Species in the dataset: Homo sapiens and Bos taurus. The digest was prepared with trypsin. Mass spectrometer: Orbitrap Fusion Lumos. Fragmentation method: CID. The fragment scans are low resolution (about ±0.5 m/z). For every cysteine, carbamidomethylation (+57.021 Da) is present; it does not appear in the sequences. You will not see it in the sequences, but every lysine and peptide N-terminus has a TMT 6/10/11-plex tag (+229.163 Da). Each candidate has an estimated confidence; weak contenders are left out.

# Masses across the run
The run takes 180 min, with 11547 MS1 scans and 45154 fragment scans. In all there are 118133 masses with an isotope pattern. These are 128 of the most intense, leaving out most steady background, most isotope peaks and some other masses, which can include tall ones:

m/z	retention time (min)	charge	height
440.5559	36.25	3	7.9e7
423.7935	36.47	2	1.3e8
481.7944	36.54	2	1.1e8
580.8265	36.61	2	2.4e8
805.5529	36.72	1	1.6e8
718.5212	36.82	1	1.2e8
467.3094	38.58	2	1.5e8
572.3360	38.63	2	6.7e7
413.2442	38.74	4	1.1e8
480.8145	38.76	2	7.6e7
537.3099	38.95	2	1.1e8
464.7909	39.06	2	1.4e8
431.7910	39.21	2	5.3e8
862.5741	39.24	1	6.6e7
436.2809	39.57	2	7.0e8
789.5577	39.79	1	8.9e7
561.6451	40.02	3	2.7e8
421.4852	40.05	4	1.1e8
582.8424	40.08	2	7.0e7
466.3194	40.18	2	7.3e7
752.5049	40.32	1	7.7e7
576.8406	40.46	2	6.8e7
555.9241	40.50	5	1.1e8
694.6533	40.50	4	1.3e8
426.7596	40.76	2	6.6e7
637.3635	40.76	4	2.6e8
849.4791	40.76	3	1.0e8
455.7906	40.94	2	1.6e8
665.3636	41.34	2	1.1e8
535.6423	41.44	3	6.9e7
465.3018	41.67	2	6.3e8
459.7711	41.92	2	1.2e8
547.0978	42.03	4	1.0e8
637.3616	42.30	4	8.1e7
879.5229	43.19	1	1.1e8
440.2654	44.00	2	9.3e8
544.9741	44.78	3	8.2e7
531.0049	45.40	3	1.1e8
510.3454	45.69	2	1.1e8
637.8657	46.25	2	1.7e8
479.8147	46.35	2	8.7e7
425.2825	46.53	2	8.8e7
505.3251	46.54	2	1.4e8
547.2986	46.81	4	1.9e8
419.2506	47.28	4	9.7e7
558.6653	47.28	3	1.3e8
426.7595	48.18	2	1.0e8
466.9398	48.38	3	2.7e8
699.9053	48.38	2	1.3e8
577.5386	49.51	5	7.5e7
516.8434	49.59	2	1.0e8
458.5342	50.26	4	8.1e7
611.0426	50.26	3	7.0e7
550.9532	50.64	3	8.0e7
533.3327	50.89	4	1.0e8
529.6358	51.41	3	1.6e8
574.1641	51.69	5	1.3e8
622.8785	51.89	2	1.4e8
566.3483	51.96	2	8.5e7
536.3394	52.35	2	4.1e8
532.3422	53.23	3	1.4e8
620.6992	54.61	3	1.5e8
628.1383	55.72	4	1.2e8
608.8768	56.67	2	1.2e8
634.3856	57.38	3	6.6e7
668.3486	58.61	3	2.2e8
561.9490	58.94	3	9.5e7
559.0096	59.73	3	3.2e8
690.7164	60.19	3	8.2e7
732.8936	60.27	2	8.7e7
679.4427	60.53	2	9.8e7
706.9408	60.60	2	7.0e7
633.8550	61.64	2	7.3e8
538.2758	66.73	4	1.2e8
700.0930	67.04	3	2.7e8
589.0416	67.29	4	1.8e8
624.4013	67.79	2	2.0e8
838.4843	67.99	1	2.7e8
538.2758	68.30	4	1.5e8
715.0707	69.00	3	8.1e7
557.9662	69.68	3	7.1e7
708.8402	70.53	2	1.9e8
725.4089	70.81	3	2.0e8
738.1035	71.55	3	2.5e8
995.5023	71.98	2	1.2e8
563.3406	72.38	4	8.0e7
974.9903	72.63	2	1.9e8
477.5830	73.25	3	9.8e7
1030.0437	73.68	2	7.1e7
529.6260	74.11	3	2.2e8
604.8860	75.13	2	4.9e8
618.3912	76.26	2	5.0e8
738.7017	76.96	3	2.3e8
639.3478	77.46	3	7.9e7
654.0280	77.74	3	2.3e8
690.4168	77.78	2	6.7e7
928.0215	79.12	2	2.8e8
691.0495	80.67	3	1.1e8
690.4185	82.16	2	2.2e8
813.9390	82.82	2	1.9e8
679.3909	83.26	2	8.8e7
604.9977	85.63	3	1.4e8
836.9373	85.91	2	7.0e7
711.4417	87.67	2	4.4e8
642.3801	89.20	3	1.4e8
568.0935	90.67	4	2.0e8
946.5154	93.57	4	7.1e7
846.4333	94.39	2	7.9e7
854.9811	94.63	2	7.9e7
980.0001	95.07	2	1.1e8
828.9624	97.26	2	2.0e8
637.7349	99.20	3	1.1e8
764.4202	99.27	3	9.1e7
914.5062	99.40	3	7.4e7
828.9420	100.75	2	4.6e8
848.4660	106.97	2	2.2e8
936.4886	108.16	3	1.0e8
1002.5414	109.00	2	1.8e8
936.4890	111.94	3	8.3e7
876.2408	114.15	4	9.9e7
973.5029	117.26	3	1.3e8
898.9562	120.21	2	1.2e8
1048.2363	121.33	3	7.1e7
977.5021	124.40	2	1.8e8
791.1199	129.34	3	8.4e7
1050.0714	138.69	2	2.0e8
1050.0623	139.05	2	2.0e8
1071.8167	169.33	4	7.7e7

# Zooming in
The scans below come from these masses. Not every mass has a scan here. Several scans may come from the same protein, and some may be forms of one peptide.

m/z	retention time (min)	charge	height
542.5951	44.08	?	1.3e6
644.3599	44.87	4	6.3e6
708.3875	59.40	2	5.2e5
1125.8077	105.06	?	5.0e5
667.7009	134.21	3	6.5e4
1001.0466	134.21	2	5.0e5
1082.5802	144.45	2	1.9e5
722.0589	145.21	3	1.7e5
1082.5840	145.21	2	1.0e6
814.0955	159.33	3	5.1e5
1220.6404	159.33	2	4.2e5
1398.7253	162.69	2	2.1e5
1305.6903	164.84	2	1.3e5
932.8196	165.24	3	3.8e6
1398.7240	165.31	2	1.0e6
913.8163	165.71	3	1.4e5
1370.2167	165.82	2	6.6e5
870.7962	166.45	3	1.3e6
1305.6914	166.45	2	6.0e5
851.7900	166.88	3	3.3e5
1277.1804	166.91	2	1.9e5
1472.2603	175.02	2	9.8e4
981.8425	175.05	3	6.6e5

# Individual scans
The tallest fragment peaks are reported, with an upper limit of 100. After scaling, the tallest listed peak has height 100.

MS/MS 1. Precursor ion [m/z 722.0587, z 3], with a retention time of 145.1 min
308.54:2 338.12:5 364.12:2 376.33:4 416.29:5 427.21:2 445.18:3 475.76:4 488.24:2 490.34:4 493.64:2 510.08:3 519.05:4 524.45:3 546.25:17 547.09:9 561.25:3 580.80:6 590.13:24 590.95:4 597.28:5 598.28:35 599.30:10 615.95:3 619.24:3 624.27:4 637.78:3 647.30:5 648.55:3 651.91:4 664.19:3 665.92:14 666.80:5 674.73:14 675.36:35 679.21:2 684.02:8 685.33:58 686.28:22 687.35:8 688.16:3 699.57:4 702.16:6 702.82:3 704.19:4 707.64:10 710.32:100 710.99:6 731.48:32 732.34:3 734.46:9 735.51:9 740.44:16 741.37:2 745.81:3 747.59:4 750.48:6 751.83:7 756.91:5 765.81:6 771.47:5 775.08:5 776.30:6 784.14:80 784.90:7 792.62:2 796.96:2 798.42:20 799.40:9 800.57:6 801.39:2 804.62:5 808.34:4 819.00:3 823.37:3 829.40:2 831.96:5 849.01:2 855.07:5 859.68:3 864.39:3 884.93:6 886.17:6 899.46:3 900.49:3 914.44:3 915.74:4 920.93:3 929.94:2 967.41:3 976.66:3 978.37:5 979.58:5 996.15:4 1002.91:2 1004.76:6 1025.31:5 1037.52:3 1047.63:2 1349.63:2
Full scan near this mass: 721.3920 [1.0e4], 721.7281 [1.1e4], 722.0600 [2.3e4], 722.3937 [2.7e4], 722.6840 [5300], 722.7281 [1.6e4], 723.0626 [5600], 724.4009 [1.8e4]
Fragment assignments:
mz,ion
338.12,y_2
546.25,b_7++
590.13,b_8++
598.28,y_4
599.30,y_4 isotope
675.36,b_10-H2O++
685.33,y_5
686.28,y_5 isotope
731.48,b_11-H2O++
734.46,b_4
740.44,b_11++
784.14,b_12++
798.42,y_6
799.40,y_6 isotope
899.46,y_7
Putative peptide: YDLLPFLSSTISPYYR (99%)

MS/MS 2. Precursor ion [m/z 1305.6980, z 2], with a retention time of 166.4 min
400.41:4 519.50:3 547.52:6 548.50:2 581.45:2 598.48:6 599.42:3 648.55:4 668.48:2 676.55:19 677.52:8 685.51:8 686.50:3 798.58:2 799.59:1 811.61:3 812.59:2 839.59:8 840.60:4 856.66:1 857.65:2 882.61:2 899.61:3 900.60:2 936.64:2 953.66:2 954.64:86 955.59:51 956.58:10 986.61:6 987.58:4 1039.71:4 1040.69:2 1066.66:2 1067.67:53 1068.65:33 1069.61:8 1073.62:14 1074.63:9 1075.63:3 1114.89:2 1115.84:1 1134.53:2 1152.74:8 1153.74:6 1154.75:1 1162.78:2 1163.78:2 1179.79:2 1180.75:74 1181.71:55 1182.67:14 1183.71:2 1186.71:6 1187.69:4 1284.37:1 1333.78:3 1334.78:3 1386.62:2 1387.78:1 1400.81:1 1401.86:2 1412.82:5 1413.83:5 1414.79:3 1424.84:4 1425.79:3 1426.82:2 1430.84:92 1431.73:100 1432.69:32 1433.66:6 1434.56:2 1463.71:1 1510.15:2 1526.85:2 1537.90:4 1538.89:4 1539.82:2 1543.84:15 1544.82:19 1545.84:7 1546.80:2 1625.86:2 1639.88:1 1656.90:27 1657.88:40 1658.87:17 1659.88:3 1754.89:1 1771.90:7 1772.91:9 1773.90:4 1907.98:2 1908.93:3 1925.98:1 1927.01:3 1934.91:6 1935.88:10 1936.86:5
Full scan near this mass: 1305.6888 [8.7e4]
Relative to scan 1, this peptide measures about 446.23 Da heavier. Shared peaks include scan 1's y_4, y_5, y_6 and y_7. Moved by the same mass: that scan's b_4 to 1180.75 (b_8 here).
Fragment assignments:
mz,ion
400.41,b_2
519.50,a_3
547.52,b_3
548.50,b_3 isotope
598.48,y_4
599.42,y_4 isotope
648.55,a_4
676.55,b_4
677.52,b_4 isotope
685.51,y_5
686.50,y_5 isotope
798.58,y_6
799.59,y_6 isotope
811.61,a_5
839.59,b_5
840.60,b_5 isotope
899.61,y_7
900.60,y_7 isotope
954.64,b_6
955.59,b_6 isotope
986.61,y_8
987.58,y_8 isotope
1039.71,a_7
1067.67,b_7
1068.65,b_7 isotope
1073.62,y_9
1074.63,y_9 isotope
1152.74,a_8
1180.75,b_8
1181.71,b_8 isotope
1186.71,y_10
1187.69,y_10 isotope
1333.78,y_11
1334.78,y_11 isotope
1412.82,y_12-H2O
1413.83,y_12-NH3
1414.79,y_12-NH3 isotope
1424.84,b_10
1425.79,b_10 isotope
1430.84,y_12
1431.73,y_12 isotope
1537.90,b_11
1538.89,b_11 isotope
1543.84,y_13
1656.90,y_14
1771.90,y_15
Putative peptide: GLFEYDLLPFLSSTISPYYR (90%)

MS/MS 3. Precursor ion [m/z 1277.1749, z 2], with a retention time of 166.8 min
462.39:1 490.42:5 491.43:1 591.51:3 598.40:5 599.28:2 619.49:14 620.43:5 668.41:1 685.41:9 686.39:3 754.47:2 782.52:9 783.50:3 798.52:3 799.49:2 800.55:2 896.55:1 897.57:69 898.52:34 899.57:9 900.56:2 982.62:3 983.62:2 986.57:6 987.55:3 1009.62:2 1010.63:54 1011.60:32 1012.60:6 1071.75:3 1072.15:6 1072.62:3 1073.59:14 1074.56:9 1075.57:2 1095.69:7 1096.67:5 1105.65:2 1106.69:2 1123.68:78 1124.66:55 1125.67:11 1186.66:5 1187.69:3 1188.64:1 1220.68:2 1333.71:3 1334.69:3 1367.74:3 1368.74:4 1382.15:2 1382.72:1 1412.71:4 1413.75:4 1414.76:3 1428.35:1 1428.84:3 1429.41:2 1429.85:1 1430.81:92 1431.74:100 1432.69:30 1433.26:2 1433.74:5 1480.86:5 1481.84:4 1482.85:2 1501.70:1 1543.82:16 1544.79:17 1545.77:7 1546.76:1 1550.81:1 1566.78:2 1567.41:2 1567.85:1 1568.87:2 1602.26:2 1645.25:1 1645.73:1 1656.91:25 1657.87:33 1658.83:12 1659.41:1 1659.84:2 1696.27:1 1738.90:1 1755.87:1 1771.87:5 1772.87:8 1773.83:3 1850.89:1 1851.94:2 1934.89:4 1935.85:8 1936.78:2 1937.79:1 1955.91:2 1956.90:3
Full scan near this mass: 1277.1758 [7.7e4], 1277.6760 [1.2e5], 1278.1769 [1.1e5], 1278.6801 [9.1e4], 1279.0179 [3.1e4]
Compared with scan 2, the neutral mass is about 57.05 Da lighter. Shared peaks include that scan's y_8, y_9, y_10, y_11, y_12, y_13, y_14 and y_15. Shifted by that mass: scan 2's b_3 to 490.42 (b_2 here), b_4 to 619.49 (b_3 here), b_5 to 782.52 (b_4 here), b_6 to 897.57 (b_5 here), b_7 to 1010.63 (b_6 here).
Fragment assignments:
mz,ion
490.42,b_2
491.43,b_2 isotope
591.51,a_3
598.40,y_4
599.28,y_4 isotope
619.49,b_3
620.43,b_3 isotope
685.41,y_5
686.39,y_5 isotope
754.47,a_4
782.52,b_4
783.50,b_4 isotope
798.52,y_6
897.57,b_5
898.52,b_5 isotope
899.57,y_7
900.56,y_7 isotope
982.62,a_6
986.57,y_8
987.55,y_8 isotope
1010.63,b_6
1011.60,b_6 isotope
1073.59,y_9
1074.56,y_9 isotope
1095.69,a_7
1123.68,b_7
1124.66,b_7 isotope
1186.66,y_10
1187.69,y_10 isotope
1333.71,y_11
1334.69,y_11 isotope
1367.74,b_9
1368.74,b_9 isotope
1412.71,y_12-H2O
1430.81,y_12
1431.74,y_12 isotope
1480.86,b_10
1481.84,b_10 isotope
1543.82,y_13
1544.79,y_13 isotope
1656.91,y_14
1771.87,y_15
Putative peptide: LFEYDLLPFLSSTISPYYR (99%)

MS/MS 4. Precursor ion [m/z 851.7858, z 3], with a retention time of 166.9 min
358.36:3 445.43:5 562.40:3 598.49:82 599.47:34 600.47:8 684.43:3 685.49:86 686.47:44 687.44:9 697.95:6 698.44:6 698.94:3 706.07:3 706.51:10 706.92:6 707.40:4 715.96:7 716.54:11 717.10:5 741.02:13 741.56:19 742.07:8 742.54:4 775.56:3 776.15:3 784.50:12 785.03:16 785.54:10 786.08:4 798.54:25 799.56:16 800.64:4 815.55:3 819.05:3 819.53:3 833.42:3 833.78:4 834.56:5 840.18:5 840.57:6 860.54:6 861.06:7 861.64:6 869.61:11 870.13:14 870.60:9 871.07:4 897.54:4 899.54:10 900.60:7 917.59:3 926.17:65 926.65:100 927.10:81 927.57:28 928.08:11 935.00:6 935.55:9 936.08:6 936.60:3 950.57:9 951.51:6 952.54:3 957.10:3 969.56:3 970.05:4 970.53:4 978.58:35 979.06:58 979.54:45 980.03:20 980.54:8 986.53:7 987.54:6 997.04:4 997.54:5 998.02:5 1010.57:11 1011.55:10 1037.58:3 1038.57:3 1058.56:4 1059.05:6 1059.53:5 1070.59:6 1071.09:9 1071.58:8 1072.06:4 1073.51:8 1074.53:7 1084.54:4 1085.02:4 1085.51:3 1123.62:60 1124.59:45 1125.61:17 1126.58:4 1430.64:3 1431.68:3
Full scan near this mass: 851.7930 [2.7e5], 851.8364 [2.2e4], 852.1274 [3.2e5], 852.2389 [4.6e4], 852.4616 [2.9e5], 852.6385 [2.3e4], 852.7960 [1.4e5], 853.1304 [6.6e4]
The same neutral mass as scan 3, in a different charge state and at about the same time. Shared peaks include that scan's b_6, b_7, y_4, y_5, y_6, y_7, y_8 and y_9.
Fragment assignments:
mz,ion
598.49,y_4
599.47,y_4 isotope
685.49,y_5
686.47,y_5 isotope
715.96,y_12++
741.02,b_10++
784.50,b_11++
798.54,y_6
799.56,y_6 isotope
869.61,b_13-H2O++ or a_5
897.54,b_5
899.54,y_7
900.60,y_7 isotope
926.17,b_14-H2O++
978.58,b_15++
986.53,y_8
1010.57,b_6
1073.51,y_9
1074.53,y_9 isotope
1123.62,b_7
1124.59,b_7 isotope
Putative peptide: LFEYDLLPFLSSTISPYYR (99%)

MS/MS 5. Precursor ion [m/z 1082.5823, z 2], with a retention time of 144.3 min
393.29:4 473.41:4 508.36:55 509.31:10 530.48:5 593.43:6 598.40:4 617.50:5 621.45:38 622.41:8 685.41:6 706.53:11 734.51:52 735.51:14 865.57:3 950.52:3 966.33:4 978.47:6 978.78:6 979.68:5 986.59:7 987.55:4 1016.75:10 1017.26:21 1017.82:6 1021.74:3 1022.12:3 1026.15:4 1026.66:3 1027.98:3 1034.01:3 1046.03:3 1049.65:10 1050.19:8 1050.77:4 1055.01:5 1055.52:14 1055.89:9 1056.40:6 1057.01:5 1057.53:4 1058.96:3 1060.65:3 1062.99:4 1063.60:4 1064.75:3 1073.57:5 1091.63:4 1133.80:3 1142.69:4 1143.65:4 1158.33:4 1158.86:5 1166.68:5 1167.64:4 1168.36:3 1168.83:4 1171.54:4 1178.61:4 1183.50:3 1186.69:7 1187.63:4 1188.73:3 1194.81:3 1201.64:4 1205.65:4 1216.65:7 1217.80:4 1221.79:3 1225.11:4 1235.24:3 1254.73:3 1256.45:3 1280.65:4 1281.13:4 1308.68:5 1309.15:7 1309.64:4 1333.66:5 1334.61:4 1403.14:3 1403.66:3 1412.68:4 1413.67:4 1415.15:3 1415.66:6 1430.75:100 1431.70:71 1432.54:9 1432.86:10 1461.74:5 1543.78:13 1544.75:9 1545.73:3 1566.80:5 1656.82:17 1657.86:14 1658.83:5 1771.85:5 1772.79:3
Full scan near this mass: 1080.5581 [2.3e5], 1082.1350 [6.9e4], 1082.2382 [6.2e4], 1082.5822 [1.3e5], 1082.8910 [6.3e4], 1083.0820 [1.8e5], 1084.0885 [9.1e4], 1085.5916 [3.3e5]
The same neutral mass as scan 1, at another charge. Recurring here: scan 1's b_4, y_4 and y_5.
Fragment assignments:
mz,ion
393.29,b_1
508.36,b_2
509.31,b_2 isotope
593.43,a_3
598.40,y_4
621.45,b_3
622.41,b_3 isotope
685.41,y_5
706.53,a_4
734.51,b_4
735.51,b_4 isotope
986.59,y_8
987.55,y_8 isotope
1055.52,y_9-H2O
1091.63,b_7
1186.69,y_10
1187.63,y_10 isotope
1333.66,y_11
1334.61,y_11 isotope
1430.75,y_12
1431.70,y_12 isotope
1543.78,y_13
1544.75,y_13 isotope
1656.82,y_14
1657.86,y_14 isotope
Putative peptide: YDLLPFLSSTISPYYR (99%)

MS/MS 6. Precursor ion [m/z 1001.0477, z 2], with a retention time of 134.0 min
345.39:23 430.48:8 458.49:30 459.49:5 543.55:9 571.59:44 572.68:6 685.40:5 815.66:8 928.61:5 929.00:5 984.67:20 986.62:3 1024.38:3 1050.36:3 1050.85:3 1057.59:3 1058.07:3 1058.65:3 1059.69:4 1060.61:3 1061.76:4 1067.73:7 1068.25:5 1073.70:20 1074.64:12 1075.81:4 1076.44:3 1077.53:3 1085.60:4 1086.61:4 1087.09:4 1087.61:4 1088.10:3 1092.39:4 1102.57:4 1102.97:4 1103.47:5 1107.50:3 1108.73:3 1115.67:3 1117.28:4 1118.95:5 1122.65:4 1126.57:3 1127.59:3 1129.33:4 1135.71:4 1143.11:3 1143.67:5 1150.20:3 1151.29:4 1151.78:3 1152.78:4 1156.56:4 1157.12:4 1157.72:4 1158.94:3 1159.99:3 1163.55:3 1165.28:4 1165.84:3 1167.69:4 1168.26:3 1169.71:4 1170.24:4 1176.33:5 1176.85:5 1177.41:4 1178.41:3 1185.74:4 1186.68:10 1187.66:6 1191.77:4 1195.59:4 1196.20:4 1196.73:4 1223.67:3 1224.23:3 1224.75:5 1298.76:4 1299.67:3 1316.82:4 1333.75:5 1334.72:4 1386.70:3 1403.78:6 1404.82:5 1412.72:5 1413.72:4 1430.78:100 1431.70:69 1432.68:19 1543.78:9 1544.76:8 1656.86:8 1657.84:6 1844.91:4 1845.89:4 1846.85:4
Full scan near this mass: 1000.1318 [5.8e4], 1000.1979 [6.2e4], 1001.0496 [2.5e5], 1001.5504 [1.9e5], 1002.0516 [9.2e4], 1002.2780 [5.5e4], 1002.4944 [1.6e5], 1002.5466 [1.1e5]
Against scan 5, the neutral mass is about 163.07 Da lighter. The peaks in common include that scan's y_5, y_8, y_10, y_11, y_12 and y_13. Moved by the same mass: scan 5's b_2 to 345.39 (b_1 here), b_3 to 458.49 (b_2 here), b_4 to 571.59 (b_3 here), b_7 to 928.61 (b_6 here).
Fragment assignments:
mz,ion
345.39,b_1
430.48,a_2
458.49,b_2
459.49,b_2 isotope
543.55,a_3
571.59,b_3
572.68,b_3 isotope
685.40,y_5
815.66,b_5
928.61,b_6
986.62,y_8
1073.70,y_9
1074.64,y_9 isotope
1169.71,y_10-NH3
1185.74,b_9-H2O
1186.68,y_10
1187.66,y_10 isotope
1333.75,y_11
1334.72,y_11 isotope
1403.78,b_11
1404.82,b_11 isotope
1430.78,y_12
1431.70,y_12 isotope
1543.78,y_13
1544.76,y_13 isotope
Putative peptide: DLLPFLSSTISPYYR (99%)

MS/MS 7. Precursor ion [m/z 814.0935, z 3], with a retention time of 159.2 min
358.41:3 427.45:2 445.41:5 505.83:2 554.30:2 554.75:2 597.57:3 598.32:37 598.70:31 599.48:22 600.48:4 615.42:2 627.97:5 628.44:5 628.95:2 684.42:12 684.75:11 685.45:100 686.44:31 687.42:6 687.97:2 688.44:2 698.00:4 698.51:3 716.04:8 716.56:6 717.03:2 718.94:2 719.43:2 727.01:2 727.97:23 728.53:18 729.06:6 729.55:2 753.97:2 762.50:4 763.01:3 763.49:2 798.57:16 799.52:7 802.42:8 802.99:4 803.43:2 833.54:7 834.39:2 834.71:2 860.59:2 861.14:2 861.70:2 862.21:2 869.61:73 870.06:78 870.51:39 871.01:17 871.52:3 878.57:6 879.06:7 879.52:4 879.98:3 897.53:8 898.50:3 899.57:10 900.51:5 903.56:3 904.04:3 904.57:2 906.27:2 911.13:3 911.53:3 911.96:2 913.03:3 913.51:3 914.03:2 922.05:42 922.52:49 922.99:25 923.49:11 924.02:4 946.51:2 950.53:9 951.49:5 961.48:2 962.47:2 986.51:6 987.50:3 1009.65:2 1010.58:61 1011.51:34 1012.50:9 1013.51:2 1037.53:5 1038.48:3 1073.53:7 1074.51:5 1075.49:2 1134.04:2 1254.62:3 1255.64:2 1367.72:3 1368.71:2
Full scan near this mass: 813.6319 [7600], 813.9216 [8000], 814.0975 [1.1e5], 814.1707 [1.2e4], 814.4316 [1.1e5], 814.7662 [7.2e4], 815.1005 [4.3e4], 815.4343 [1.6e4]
Compared with scan 3, the neutral mass is about 113.08 Da lighter. Recurring here: scan 3's y_4, y_5, y_6, y_7, y_8 and y_9. Moved by the same mass: that scan's b_6 to 897.53 (b_5 here), b_7 to 1010.58 (b_6 here), b_9 to 1254.62 (b_8 here), b_10 to 1367.72 (b_9 here).
Fragment assignments:
mz,ion
598.32,y_4
684.42,b_9++
685.45,y_5
686.44,y_5 isotope
716.04,y_12++
727.97,b_10++
798.57,y_6
799.52,y_6 isotope
869.61,b_13-H2O++ or a_5
897.53,b_5
898.50,b_5 isotope
899.57,y_7
900.51,y_7 isotope
922.05,b_14++
986.51,y_8
987.50,y_8 isotope
1010.58,b_6
1011.51,b_6 isotope
1073.53,y_9
1074.51,y_9 isotope
1254.62,b_8
1255.64,b_8 isotope
1367.72,b_9
1368.71,b_9 isotope
Putative peptide: FEYDLLPFLSSTISPYYR (99%)

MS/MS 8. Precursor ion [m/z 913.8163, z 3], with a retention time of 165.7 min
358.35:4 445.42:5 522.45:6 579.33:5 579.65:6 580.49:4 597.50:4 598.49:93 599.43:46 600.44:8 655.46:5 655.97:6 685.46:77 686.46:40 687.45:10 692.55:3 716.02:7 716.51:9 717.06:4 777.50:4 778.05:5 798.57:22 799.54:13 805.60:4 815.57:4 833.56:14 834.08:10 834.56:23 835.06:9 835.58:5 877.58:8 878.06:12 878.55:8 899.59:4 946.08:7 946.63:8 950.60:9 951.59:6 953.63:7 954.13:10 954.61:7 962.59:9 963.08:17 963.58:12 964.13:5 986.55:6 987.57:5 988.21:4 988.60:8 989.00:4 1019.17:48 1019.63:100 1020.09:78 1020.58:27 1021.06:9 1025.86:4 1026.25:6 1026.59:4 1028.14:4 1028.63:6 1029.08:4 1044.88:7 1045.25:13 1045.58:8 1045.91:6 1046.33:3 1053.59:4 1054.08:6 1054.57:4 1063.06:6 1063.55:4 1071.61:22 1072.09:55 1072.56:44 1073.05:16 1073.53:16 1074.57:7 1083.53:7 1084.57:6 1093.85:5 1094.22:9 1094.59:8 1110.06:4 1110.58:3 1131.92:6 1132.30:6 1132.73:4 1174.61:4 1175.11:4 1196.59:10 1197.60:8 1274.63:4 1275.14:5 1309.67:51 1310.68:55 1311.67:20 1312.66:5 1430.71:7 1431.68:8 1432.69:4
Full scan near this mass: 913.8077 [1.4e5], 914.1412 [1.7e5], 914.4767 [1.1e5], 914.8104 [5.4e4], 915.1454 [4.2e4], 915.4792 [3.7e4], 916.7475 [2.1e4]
Relative to scan 2, this peptide measures about 129.05 Da heavier. Recurring here: that scan's y_4, y_5, y_6, y_7, y_8 and y_12. Moved by the same mass: that scan's b_6 to 1083.53 (b_7 here), b_7 to 1196.59 (b_8 here), b_8 to 1309.67 (b_9 here).
Fragment assignments:
mz,ion
598.49,y_4
599.43,y_4 isotope
685.46,y_5
686.46,y_5 isotope
716.02,y_12++
798.57,y_6
799.54,y_6 isotope
834.08,b_12++
899.59,y_7
950.60,b_6-H2O
951.59,b_6-H2O isotope
962.59,b_15-H2O++
986.55,y_8
1019.17,b_16-H2O++
1071.61,b_17++
1083.53,b_7
1196.59,b_8
1197.60,b_8 isotope
1309.67,b_9
1430.71,y_12
Putative peptide: EGLFEYDLLPFLSSTISPYYR (90%)

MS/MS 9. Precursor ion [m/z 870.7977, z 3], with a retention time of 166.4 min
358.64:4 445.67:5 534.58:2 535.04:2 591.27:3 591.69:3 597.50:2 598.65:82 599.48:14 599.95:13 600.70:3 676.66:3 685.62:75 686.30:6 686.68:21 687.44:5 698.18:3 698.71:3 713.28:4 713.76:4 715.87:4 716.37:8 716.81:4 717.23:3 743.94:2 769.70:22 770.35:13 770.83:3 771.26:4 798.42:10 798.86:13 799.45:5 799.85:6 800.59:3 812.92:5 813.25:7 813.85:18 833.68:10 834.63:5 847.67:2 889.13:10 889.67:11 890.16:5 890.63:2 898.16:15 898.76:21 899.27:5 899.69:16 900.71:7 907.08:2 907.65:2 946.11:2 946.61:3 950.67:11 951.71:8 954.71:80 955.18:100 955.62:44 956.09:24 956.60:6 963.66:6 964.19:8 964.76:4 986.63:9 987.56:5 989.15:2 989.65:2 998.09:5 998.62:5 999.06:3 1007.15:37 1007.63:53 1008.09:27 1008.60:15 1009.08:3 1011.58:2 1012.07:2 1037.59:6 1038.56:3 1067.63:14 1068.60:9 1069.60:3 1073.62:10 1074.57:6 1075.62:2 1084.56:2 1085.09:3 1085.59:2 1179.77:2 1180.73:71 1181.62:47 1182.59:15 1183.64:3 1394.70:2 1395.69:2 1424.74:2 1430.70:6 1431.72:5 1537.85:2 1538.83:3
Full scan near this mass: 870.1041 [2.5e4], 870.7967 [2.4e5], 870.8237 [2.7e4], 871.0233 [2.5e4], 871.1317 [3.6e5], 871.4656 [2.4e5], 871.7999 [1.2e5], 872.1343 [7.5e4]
The same neutral mass as scan 2, at another charge and at about the same time. Recurring here: that scan's b_6, b_7, b_8, y_4, y_5, y_6, y_8 and y_9.
Fragment assignments:
mz,ion
598.65,y_4
599.48,y_4 isotope
676.66,b_4
685.62,y_5
713.28,b_10++
769.70,b_11++
798.86,y_6
898.16,b_14-H2O++
954.71,b_6
986.63,y_8
987.56,y_8 isotope
1007.15,b_16++
1067.63,b_7
1068.60,b_7 isotope
1073.62,y_9
1074.57,y_9 isotope
1180.73,b_8
1181.62,b_8 isotope
Putative peptide: GLFEYDLLPFLSSTISPYYR (99%)

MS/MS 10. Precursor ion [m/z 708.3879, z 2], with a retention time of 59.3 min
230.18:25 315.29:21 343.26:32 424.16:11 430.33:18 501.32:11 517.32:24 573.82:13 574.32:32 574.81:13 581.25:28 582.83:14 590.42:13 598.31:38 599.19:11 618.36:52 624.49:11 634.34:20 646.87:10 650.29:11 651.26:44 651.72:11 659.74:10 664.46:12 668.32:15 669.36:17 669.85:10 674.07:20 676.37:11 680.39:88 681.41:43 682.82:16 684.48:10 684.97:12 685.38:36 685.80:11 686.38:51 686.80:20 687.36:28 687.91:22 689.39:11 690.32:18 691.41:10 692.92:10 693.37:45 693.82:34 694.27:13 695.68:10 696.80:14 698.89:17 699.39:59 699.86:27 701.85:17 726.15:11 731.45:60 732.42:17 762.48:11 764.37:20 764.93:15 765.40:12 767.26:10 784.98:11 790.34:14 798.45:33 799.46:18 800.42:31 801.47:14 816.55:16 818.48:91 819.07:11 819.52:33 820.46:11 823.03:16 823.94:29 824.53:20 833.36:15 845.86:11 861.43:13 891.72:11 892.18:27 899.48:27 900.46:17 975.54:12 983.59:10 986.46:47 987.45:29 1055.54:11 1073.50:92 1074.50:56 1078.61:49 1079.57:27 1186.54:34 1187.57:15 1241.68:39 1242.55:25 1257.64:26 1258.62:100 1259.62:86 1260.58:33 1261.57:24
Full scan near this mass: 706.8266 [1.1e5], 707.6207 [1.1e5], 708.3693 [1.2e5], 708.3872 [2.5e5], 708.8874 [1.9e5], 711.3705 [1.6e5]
Relative to scan 6, the neutral mass is about 585.32 Da lighter. Shared peaks include scan 6's y_5, y_8 and y_9. Shifted by that mass: scan 6's b_6 to 343.26 (b_1 here), b_11 to 818.48 (b_6 here).
Fragment assignments:
mz,ion
315.29,a_1
343.26,b_1
430.33,b_2
501.32,y_3
517.32,b_3
581.25,y_4-NH3
590.42,a_4
598.31,y_4
599.19,y_4 isotope
618.36,b_4
668.32,y_5-NH3
685.38,y_5
699.39,prec-H2O++
731.45,b_5
732.42,b_5 isotope
798.45,y_6
799.46,y_6 isotope
818.48,b_6
899.48,y_7
900.46,y_7 isotope
986.46,y_8
987.45,y_8 isotope
1055.54,y_9-H2O
1073.50,y_9
1074.50,y_9 isotope
1078.61,b_8
1079.57,b_8 isotope
1241.68,b_9
1242.55,b_9 isotope
Putative peptide: LSSTISPYYR (99%)

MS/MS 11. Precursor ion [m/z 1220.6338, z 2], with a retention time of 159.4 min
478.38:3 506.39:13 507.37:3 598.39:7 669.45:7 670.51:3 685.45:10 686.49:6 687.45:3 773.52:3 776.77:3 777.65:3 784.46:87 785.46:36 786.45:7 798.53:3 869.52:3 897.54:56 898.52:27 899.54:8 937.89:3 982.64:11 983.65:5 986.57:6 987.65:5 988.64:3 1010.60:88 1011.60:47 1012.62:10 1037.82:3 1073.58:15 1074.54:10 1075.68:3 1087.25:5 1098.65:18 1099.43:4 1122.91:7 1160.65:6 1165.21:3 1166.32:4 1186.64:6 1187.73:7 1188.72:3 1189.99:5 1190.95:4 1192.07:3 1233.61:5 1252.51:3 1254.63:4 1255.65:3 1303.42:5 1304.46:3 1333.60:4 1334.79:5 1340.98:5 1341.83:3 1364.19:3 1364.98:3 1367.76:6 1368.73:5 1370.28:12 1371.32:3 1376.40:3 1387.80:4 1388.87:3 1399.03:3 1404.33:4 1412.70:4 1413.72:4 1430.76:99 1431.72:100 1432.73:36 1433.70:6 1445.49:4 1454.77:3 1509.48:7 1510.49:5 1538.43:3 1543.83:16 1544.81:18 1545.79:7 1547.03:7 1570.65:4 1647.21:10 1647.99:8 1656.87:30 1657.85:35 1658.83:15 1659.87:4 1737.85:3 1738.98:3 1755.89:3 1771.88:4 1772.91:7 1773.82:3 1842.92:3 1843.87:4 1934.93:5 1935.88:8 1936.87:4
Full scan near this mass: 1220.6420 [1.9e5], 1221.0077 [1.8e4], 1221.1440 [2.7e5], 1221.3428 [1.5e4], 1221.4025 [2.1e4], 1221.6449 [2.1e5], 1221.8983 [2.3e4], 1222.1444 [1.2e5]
Same neutral mass as scan 7, in a different charge state and at about the same time. Recurring here: scan 7's b_8, b_9, y_4, y_5, y_6, y_7, y_8 and y_9.
Fragment assignments:
mz,ion
478.38,a_2
506.39,b_2
507.37,b_2 isotope
598.39,y_4
669.45,b_3
670.51,b_3 isotope
685.45,y_5
784.46,b_4
785.46,b_4 isotope
798.53,y_6
869.52,a_5
897.54,b_5
898.52,b_5 isotope
899.54,y_7
982.64,a_6
986.57,y_8
987.65,y_8 isotope
1010.60,b_6
1011.60,b_6 isotope
1073.58,y_9
1074.54,y_9 isotope
1186.64,y_10
1254.63,b_8
1255.65,b_8 isotope
1367.76,b_9
1368.73,b_9 isotope
1412.70,y_12-H2O
1413.72,y_12-NH3
1430.76,y_12
1431.72,y_12 isotope
1454.77,b_10
1543.83,y_13
1544.81,y_13 isotope
1656.87,y_14
1657.85,y_14 isotope
Putative peptide: FEYDLLPFLSSTISPYYR (99%)

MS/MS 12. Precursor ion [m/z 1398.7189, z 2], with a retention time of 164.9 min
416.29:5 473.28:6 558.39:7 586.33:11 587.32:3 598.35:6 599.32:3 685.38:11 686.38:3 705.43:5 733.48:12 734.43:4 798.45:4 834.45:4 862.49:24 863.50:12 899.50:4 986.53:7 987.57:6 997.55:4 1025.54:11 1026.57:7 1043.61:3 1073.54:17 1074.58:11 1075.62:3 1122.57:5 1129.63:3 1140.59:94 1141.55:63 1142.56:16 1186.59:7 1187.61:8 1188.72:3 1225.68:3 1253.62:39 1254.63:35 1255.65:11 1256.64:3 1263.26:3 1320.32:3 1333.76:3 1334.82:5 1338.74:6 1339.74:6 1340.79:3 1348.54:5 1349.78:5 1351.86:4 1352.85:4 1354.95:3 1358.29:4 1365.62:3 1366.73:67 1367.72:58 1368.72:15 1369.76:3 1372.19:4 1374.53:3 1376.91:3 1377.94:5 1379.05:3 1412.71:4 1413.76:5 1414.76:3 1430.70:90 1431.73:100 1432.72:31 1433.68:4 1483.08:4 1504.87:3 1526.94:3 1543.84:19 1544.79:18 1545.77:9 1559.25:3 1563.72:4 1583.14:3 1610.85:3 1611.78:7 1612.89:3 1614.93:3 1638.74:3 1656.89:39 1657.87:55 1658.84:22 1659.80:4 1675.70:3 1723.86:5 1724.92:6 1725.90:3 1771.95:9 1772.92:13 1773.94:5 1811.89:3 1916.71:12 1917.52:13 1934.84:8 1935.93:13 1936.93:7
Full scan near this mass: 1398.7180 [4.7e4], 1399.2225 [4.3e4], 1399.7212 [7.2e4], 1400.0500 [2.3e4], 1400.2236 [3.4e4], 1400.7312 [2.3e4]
Compared with scan 8, the neutral mass is about 57.00 Da heavier. Recurring here: scan 8's y_4, y_5, y_6, y_7, y_8 and y_12. Shifted by that mass: scan 8's b_7 to 1140.59 (b_8 here), b_8 to 1253.62 (b_9 here), b_9 to 1366.73 (b_10 here).
Fragment assignments:
mz,ion
416.29,b_2
473.28,b_3
558.39,a_4
586.33,b_4
587.32,b_4 isotope
598.35,y_4
599.32,y_4 isotope
685.38,y_5
686.38,y_5 isotope
705.43,a_5
733.48,b_5
734.43,b_5 isotope
798.45,y_6
834.45,a_6
862.49,b_6
863.50,b_6 isotope
899.50,y_7
986.53,y_8
997.55,a_7
1025.54,b_7
1026.57,b_7 isotope
1073.54,y_9
1074.58,y_9 isotope
1122.57,b_8-H2O
1140.59,b_8
1141.55,b_8 isotope
1186.59,y_10
1225.68,a_9
1253.62,b_9
1254.63,b_9 isotope
1333.76,y_11
1338.74,a_10
1366.73,b_10
1367.72,b_10 isotope
1412.71,y_12-H2O
1413.76,y_12-NH3
1414.76,y_12-NH3 isotope
1430.70,y_12
1431.73,y_12 isotope
1543.84,y_13
1544.79,y_13 isotope
1610.85,b_12
1656.89,y_14
1723.86,b_13
1724.92,b_13 isotope
1771.95,y_15
1772.92,y_15 isotope
1934.84,y_16
Putative peptide: GEGLFEYDLLPFLSSTISPYYR (99%)

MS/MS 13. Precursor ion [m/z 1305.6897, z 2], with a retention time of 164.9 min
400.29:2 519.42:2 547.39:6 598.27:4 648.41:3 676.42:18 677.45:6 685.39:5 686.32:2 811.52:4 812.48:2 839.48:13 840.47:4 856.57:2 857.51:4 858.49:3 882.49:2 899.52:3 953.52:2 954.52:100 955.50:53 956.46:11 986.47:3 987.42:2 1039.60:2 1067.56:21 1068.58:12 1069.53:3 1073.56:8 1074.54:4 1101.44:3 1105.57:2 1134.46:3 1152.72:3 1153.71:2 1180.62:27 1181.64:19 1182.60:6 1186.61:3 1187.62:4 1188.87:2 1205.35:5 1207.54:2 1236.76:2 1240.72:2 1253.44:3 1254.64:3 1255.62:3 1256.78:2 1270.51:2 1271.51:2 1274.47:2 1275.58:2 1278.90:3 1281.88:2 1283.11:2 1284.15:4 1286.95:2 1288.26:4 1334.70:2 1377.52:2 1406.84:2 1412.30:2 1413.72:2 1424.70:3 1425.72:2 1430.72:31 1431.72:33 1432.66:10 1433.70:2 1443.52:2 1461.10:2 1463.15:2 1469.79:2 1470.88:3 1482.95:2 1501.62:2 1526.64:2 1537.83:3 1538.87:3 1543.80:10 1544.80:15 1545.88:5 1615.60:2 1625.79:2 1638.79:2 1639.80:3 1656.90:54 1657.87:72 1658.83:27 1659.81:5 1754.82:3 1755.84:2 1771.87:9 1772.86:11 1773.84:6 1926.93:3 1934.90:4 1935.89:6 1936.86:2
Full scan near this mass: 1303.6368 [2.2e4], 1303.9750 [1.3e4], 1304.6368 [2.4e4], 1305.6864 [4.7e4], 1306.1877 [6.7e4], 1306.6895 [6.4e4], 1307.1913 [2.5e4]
Same neutral mass as scan 9, in a different charge state. The peaks in common include scan 9's b_4, b_6, b_7, b_8, y_4, y_5, y_8 and y_9.
Fragment assignments:
mz,ion
400.29,b_2
547.39,b_3
598.27,y_4
648.41,a_4
676.42,b_4
677.45,b_4 isotope
685.39,y_5
686.32,y_5 isotope
811.52,a_5
839.48,b_5
840.47,b_5 isotope
882.49,y_7-NH3
899.52,y_7
954.52,b_6
955.50,b_6 isotope
986.47,y_8
1067.56,b_7
1068.58,b_7 isotope
1073.56,y_9
1074.54,y_9 isotope
1152.72,a_8
1180.62,b_8
1181.64,b_8 isotope
1186.61,y_10
1413.72,y_12-NH3
1424.70,b_10
1425.72,b_10 isotope
1430.72,y_12
1431.72,y_12 isotope
1537.83,b_11
1538.87,b_11 isotope
1543.80,y_13
1638.79,y_14-H2O
1639.80,y_14-NH3
1656.90,y_14
1754.82,y_15-NH3
1755.84,y_15-NH3 isotope
1771.87,y_15
1772.86,y_15 isotope
1934.90,y_16
Putative peptide: GLFEYDLLPFLSSTISPYYR (99%)

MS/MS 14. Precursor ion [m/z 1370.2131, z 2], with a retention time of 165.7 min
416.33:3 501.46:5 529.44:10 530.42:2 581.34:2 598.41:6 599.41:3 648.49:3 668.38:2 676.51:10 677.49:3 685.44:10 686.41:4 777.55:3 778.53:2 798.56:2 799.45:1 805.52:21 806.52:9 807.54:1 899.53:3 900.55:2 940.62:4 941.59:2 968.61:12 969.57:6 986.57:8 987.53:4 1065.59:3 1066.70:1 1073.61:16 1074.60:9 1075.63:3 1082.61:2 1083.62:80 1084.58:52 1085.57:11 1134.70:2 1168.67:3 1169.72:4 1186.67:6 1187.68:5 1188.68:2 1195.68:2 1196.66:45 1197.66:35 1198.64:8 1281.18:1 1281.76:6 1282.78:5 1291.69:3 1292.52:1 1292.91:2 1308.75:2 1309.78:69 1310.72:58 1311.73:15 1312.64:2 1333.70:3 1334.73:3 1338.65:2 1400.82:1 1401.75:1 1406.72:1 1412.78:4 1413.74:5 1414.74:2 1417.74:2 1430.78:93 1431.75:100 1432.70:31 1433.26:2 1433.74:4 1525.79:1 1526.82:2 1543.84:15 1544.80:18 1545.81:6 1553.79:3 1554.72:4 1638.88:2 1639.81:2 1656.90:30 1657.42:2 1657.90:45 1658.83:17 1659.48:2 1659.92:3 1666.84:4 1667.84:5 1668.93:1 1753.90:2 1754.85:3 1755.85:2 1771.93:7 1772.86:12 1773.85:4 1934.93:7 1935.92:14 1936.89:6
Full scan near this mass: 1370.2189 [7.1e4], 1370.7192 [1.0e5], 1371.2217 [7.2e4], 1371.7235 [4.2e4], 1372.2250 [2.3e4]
Same neutral mass as scan 8, in a different charge state and at about the same time. The peaks in common include scan 8's b_8, b_9, y_4, y_5, y_6, y_7, y_8 and y_12.
Fragment assignments:
mz,ion
416.33,b_2
529.44,b_3
530.42,b_3 isotope
598.41,y_4
599.41,y_4 isotope
648.49,a_4
676.51,b_4
677.49,b_4 isotope
685.44,y_5
686.41,y_5 isotope
777.55,a_5
798.56,y_6
799.45,y_6 isotope
805.52,b_5
806.52,b_5 isotope
899.53,y_7
900.55,y_7 isotope
940.62,a_6
968.61,b_6
986.57,y_8
987.53,y_8 isotope
1065.59,b_7-H2O
1066.70,b_7-H2O isotope
1073.61,y_9
1074.60,y_9 isotope
1083.62,b_7
1084.58,b_7 isotope
1169.72,y_10-NH3
1186.67,y_10
1187.68,y_10 isotope
1196.66,b_8
1197.66,b_8 isotope
1281.76,a_9
1291.69,b_9-H2O
1292.52,b_9-H2O isotope
1309.78,b_9
1310.72,b_9 isotope
1333.70,y_11
1334.73,y_11 isotope
1412.78,y_12-H2O
1413.74,y_12-NH3
1414.74,y_12-NH3 isotope
1430.78,y_12
1431.75,y_12 isotope
1543.84,y_13
1553.79,b_11
1656.90,y_14
1666.84,b_12
1771.93,y_15
1934.93,y_16
Putative peptide: EGLFEYDLLPFLSSTISPYYR (99%)

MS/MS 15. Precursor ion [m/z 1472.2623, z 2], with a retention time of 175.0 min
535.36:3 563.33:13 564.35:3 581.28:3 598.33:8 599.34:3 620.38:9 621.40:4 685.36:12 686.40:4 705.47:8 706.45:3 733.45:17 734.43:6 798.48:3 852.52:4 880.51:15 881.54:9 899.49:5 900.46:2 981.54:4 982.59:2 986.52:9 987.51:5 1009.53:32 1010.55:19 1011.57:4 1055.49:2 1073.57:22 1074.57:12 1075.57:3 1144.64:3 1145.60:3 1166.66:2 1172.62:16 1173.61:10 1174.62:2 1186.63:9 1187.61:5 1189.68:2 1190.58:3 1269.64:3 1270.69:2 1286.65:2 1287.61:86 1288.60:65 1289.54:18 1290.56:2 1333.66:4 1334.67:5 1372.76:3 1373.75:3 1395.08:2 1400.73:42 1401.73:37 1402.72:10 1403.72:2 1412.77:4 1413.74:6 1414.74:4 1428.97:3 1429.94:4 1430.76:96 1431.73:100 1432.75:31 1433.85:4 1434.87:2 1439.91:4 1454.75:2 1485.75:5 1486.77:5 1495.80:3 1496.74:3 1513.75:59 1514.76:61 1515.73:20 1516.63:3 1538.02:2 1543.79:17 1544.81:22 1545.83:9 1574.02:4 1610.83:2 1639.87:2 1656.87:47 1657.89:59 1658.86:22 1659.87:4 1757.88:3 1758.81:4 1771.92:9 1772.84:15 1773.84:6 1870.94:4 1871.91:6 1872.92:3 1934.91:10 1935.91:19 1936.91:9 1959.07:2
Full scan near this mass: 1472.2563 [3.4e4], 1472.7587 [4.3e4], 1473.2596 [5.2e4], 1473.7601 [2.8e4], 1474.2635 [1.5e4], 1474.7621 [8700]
Against scan 12, the neutral mass is about 147.09 Da heavier. Recurring here: that scan's y_9, y_10, y_11, y_12, y_13, y_14, y_15 and y_16. Moved by the same mass: scan 12's b_2 to 563.33 (b_3 here), b_3 to 620.38 (b_4 here), b_4 to 733.45 (b_5 here), b_5 to 880.51 (b_6 here), b_6 to 1009.53 (b_7 here).
Fragment assignments:
mz,ion
535.36,a_3
563.33,b_3
564.35,b_3 isotope
581.28,y_4-NH3
598.33,y_4
599.34,y_4 isotope
620.38,b_4
621.40,b_4 isotope
685.36,y_5
686.40,y_5 isotope
705.47,a_5
733.45,b_5
734.43,b_5 isotope
798.48,y_6
852.52,a_6
880.51,b_6
881.54,b_6 isotope
899.49,y_7
900.46,y_7 isotope
981.54,a_7
986.52,y_8
987.51,y_8 isotope
1009.53,b_7
1010.55,b_7 isotope
1055.49,y_9-H2O
1073.57,y_9
1074.57,y_9 isotope
1144.64,a_8
1172.62,b_8
1173.61,b_8 isotope
1186.63,y_10
1187.61,y_10 isotope
1269.64,b_9-H2O
1270.69,b_9-H2O isotope
1287.61,b_9
1288.60,b_9 isotope
1333.66,y_11
1372.76,a_10
1400.73,b_10
1401.73,b_10 isotope
1412.77,y_12-H2O
1413.74,y_12-NH3
1414.74,y_12-NH3 isotope
1430.76,y_12
1431.73,y_12 isotope
1495.80,b_11-H2O
1513.75,b_11
1514.76,b_11 isotope
1543.79,y_13
1610.83,b_12
1639.87,y_14-NH3
1656.87,y_14
1657.89,y_14 isotope
1757.88,b_13
1758.81,b_13 isotope
1771.92,y_15
1870.94,b_14
1934.91,y_16
Putative peptide: FGEGLFEYDLLPFLSSTISPYYR (90%)

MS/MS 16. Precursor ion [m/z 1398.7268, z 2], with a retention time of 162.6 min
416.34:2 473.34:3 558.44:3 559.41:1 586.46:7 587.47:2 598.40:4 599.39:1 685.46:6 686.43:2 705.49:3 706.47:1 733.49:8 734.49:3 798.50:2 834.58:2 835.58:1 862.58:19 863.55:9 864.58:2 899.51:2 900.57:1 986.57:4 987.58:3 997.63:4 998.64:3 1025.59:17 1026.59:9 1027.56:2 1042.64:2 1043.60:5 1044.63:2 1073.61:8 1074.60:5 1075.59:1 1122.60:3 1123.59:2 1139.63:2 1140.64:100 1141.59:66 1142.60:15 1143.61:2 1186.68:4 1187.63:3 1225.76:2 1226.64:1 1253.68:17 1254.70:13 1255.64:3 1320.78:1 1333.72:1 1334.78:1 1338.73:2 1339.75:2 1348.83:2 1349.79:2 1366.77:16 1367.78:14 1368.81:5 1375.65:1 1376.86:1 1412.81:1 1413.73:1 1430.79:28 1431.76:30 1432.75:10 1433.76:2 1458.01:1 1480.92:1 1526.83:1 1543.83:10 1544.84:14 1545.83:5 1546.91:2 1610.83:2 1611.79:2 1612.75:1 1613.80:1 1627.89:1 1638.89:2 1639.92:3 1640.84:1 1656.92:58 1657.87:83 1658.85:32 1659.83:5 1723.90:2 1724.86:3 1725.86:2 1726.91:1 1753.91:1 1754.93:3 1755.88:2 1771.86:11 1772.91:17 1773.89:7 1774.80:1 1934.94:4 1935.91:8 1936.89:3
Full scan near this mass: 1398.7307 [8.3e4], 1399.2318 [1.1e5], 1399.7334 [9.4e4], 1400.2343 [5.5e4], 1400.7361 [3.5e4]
The same precursor as scan 12, but 2 min earlier. Recurring here: that scan's y_8, y_9, y_10, y_12, y_13, y_14, y_15 and y_16.
Fragment assignments:
mz,ion
416.34,b_2
473.34,b_3
558.44,a_4
586.46,b_4
587.47,b_4 isotope
598.40,y_4
599.39,y_4 isotope
685.46,y_5
686.43,y_5 isotope
705.49,a_5
733.49,b_5
734.49,b_5 isotope
798.50,y_6
834.58,a_6
862.58,b_6
863.55,b_6 isotope
899.51,y_7
900.57,y_7 isotope
986.57,y_8
987.58,y_8 isotope
997.63,a_7
1025.59,b_7
1026.59,b_7 isotope
1073.61,y_9
1074.60,y_9 isotope
1122.60,b_8-H2O
1123.59,b_8-H2O isotope
1140.64,b_8
1141.59,b_8 isotope
1186.68,y_10
1187.63,y_10 isotope
1253.68,b_9
1254.70,b_9 isotope
1366.77,b_10
1367.78,b_10 isotope
1430.79,y_12
1431.76,y_12 isotope
1543.83,y_13
1638.89,y_14-H2O
1639.92,y_14-NH3
1640.84,y_14-NH3 isotope
1656.92,y_14
1723.90,b_13
1724.86,b_13 isotope
1754.93,y_15-NH3
1755.88,y_15-NH3 isotope
1771.86,y_15
1934.94,y_16
Putative peptide: GEGLFEYDLLPFLSSTISPYYR (99%)

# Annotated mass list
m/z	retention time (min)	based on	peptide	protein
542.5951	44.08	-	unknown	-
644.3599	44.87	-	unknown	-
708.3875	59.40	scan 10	LSSTISPYYR	CRYAA
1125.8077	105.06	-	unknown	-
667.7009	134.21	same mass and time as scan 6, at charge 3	DLLPFLSSTISPYYR	CRYAA
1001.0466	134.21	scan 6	DLLPFLSSTISPYYR	CRYAA
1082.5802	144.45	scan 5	YDLLPFLSSTISPYYR	CRYAA
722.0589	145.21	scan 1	YDLLPFLSSTISPYYR	CRYAA
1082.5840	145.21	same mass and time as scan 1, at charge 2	YDLLPFLSSTISPYYR	CRYAA
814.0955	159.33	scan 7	FEYDLLPFLSSTISPYYR	CRYAA
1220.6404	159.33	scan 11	FEYDLLPFLSSTISPYYR	CRYAA
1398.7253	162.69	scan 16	GEGLFEYDLLPFLSSTISPYYR	CRYAA
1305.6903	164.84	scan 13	GLFEYDLLPFLSSTISPYYR	CRYAA
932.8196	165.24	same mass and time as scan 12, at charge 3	GEGLFEYDLLPFLSSTISPYYR	CRYAA
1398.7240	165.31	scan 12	GEGLFEYDLLPFLSSTISPYYR	CRYAA
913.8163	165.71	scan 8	EGLFEYDLLPFLSSTISPYYR	CRYAA
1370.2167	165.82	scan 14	EGLFEYDLLPFLSSTISPYYR	CRYAA
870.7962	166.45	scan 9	GLFEYDLLPFLSSTISPYYR	CRYAA
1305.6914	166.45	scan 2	GLFEYDLLPFLSSTISPYYR	CRYAA
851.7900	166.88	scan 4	LFEYDLLPFLSSTISPYYR	CRYAA
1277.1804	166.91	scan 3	LFEYDLLPFLSSTISPYYR	CRYAA
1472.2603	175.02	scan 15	FGEGLFEYDLLPFLSSTISPYYR	CRYAA
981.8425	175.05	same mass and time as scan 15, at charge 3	FGEGLFEYDLLPFLSSTISPYYR	CRYAA

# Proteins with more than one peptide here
- Scans 1, 2, 3, 4, 5, 6, 7, 8, 9, 10, 11, 12, 13, 14, 15 and 16: 9 peptides of Alpha-crystallin A chain (CRYAA, P02470). These scans cover residues 27-49 of its 173 residues.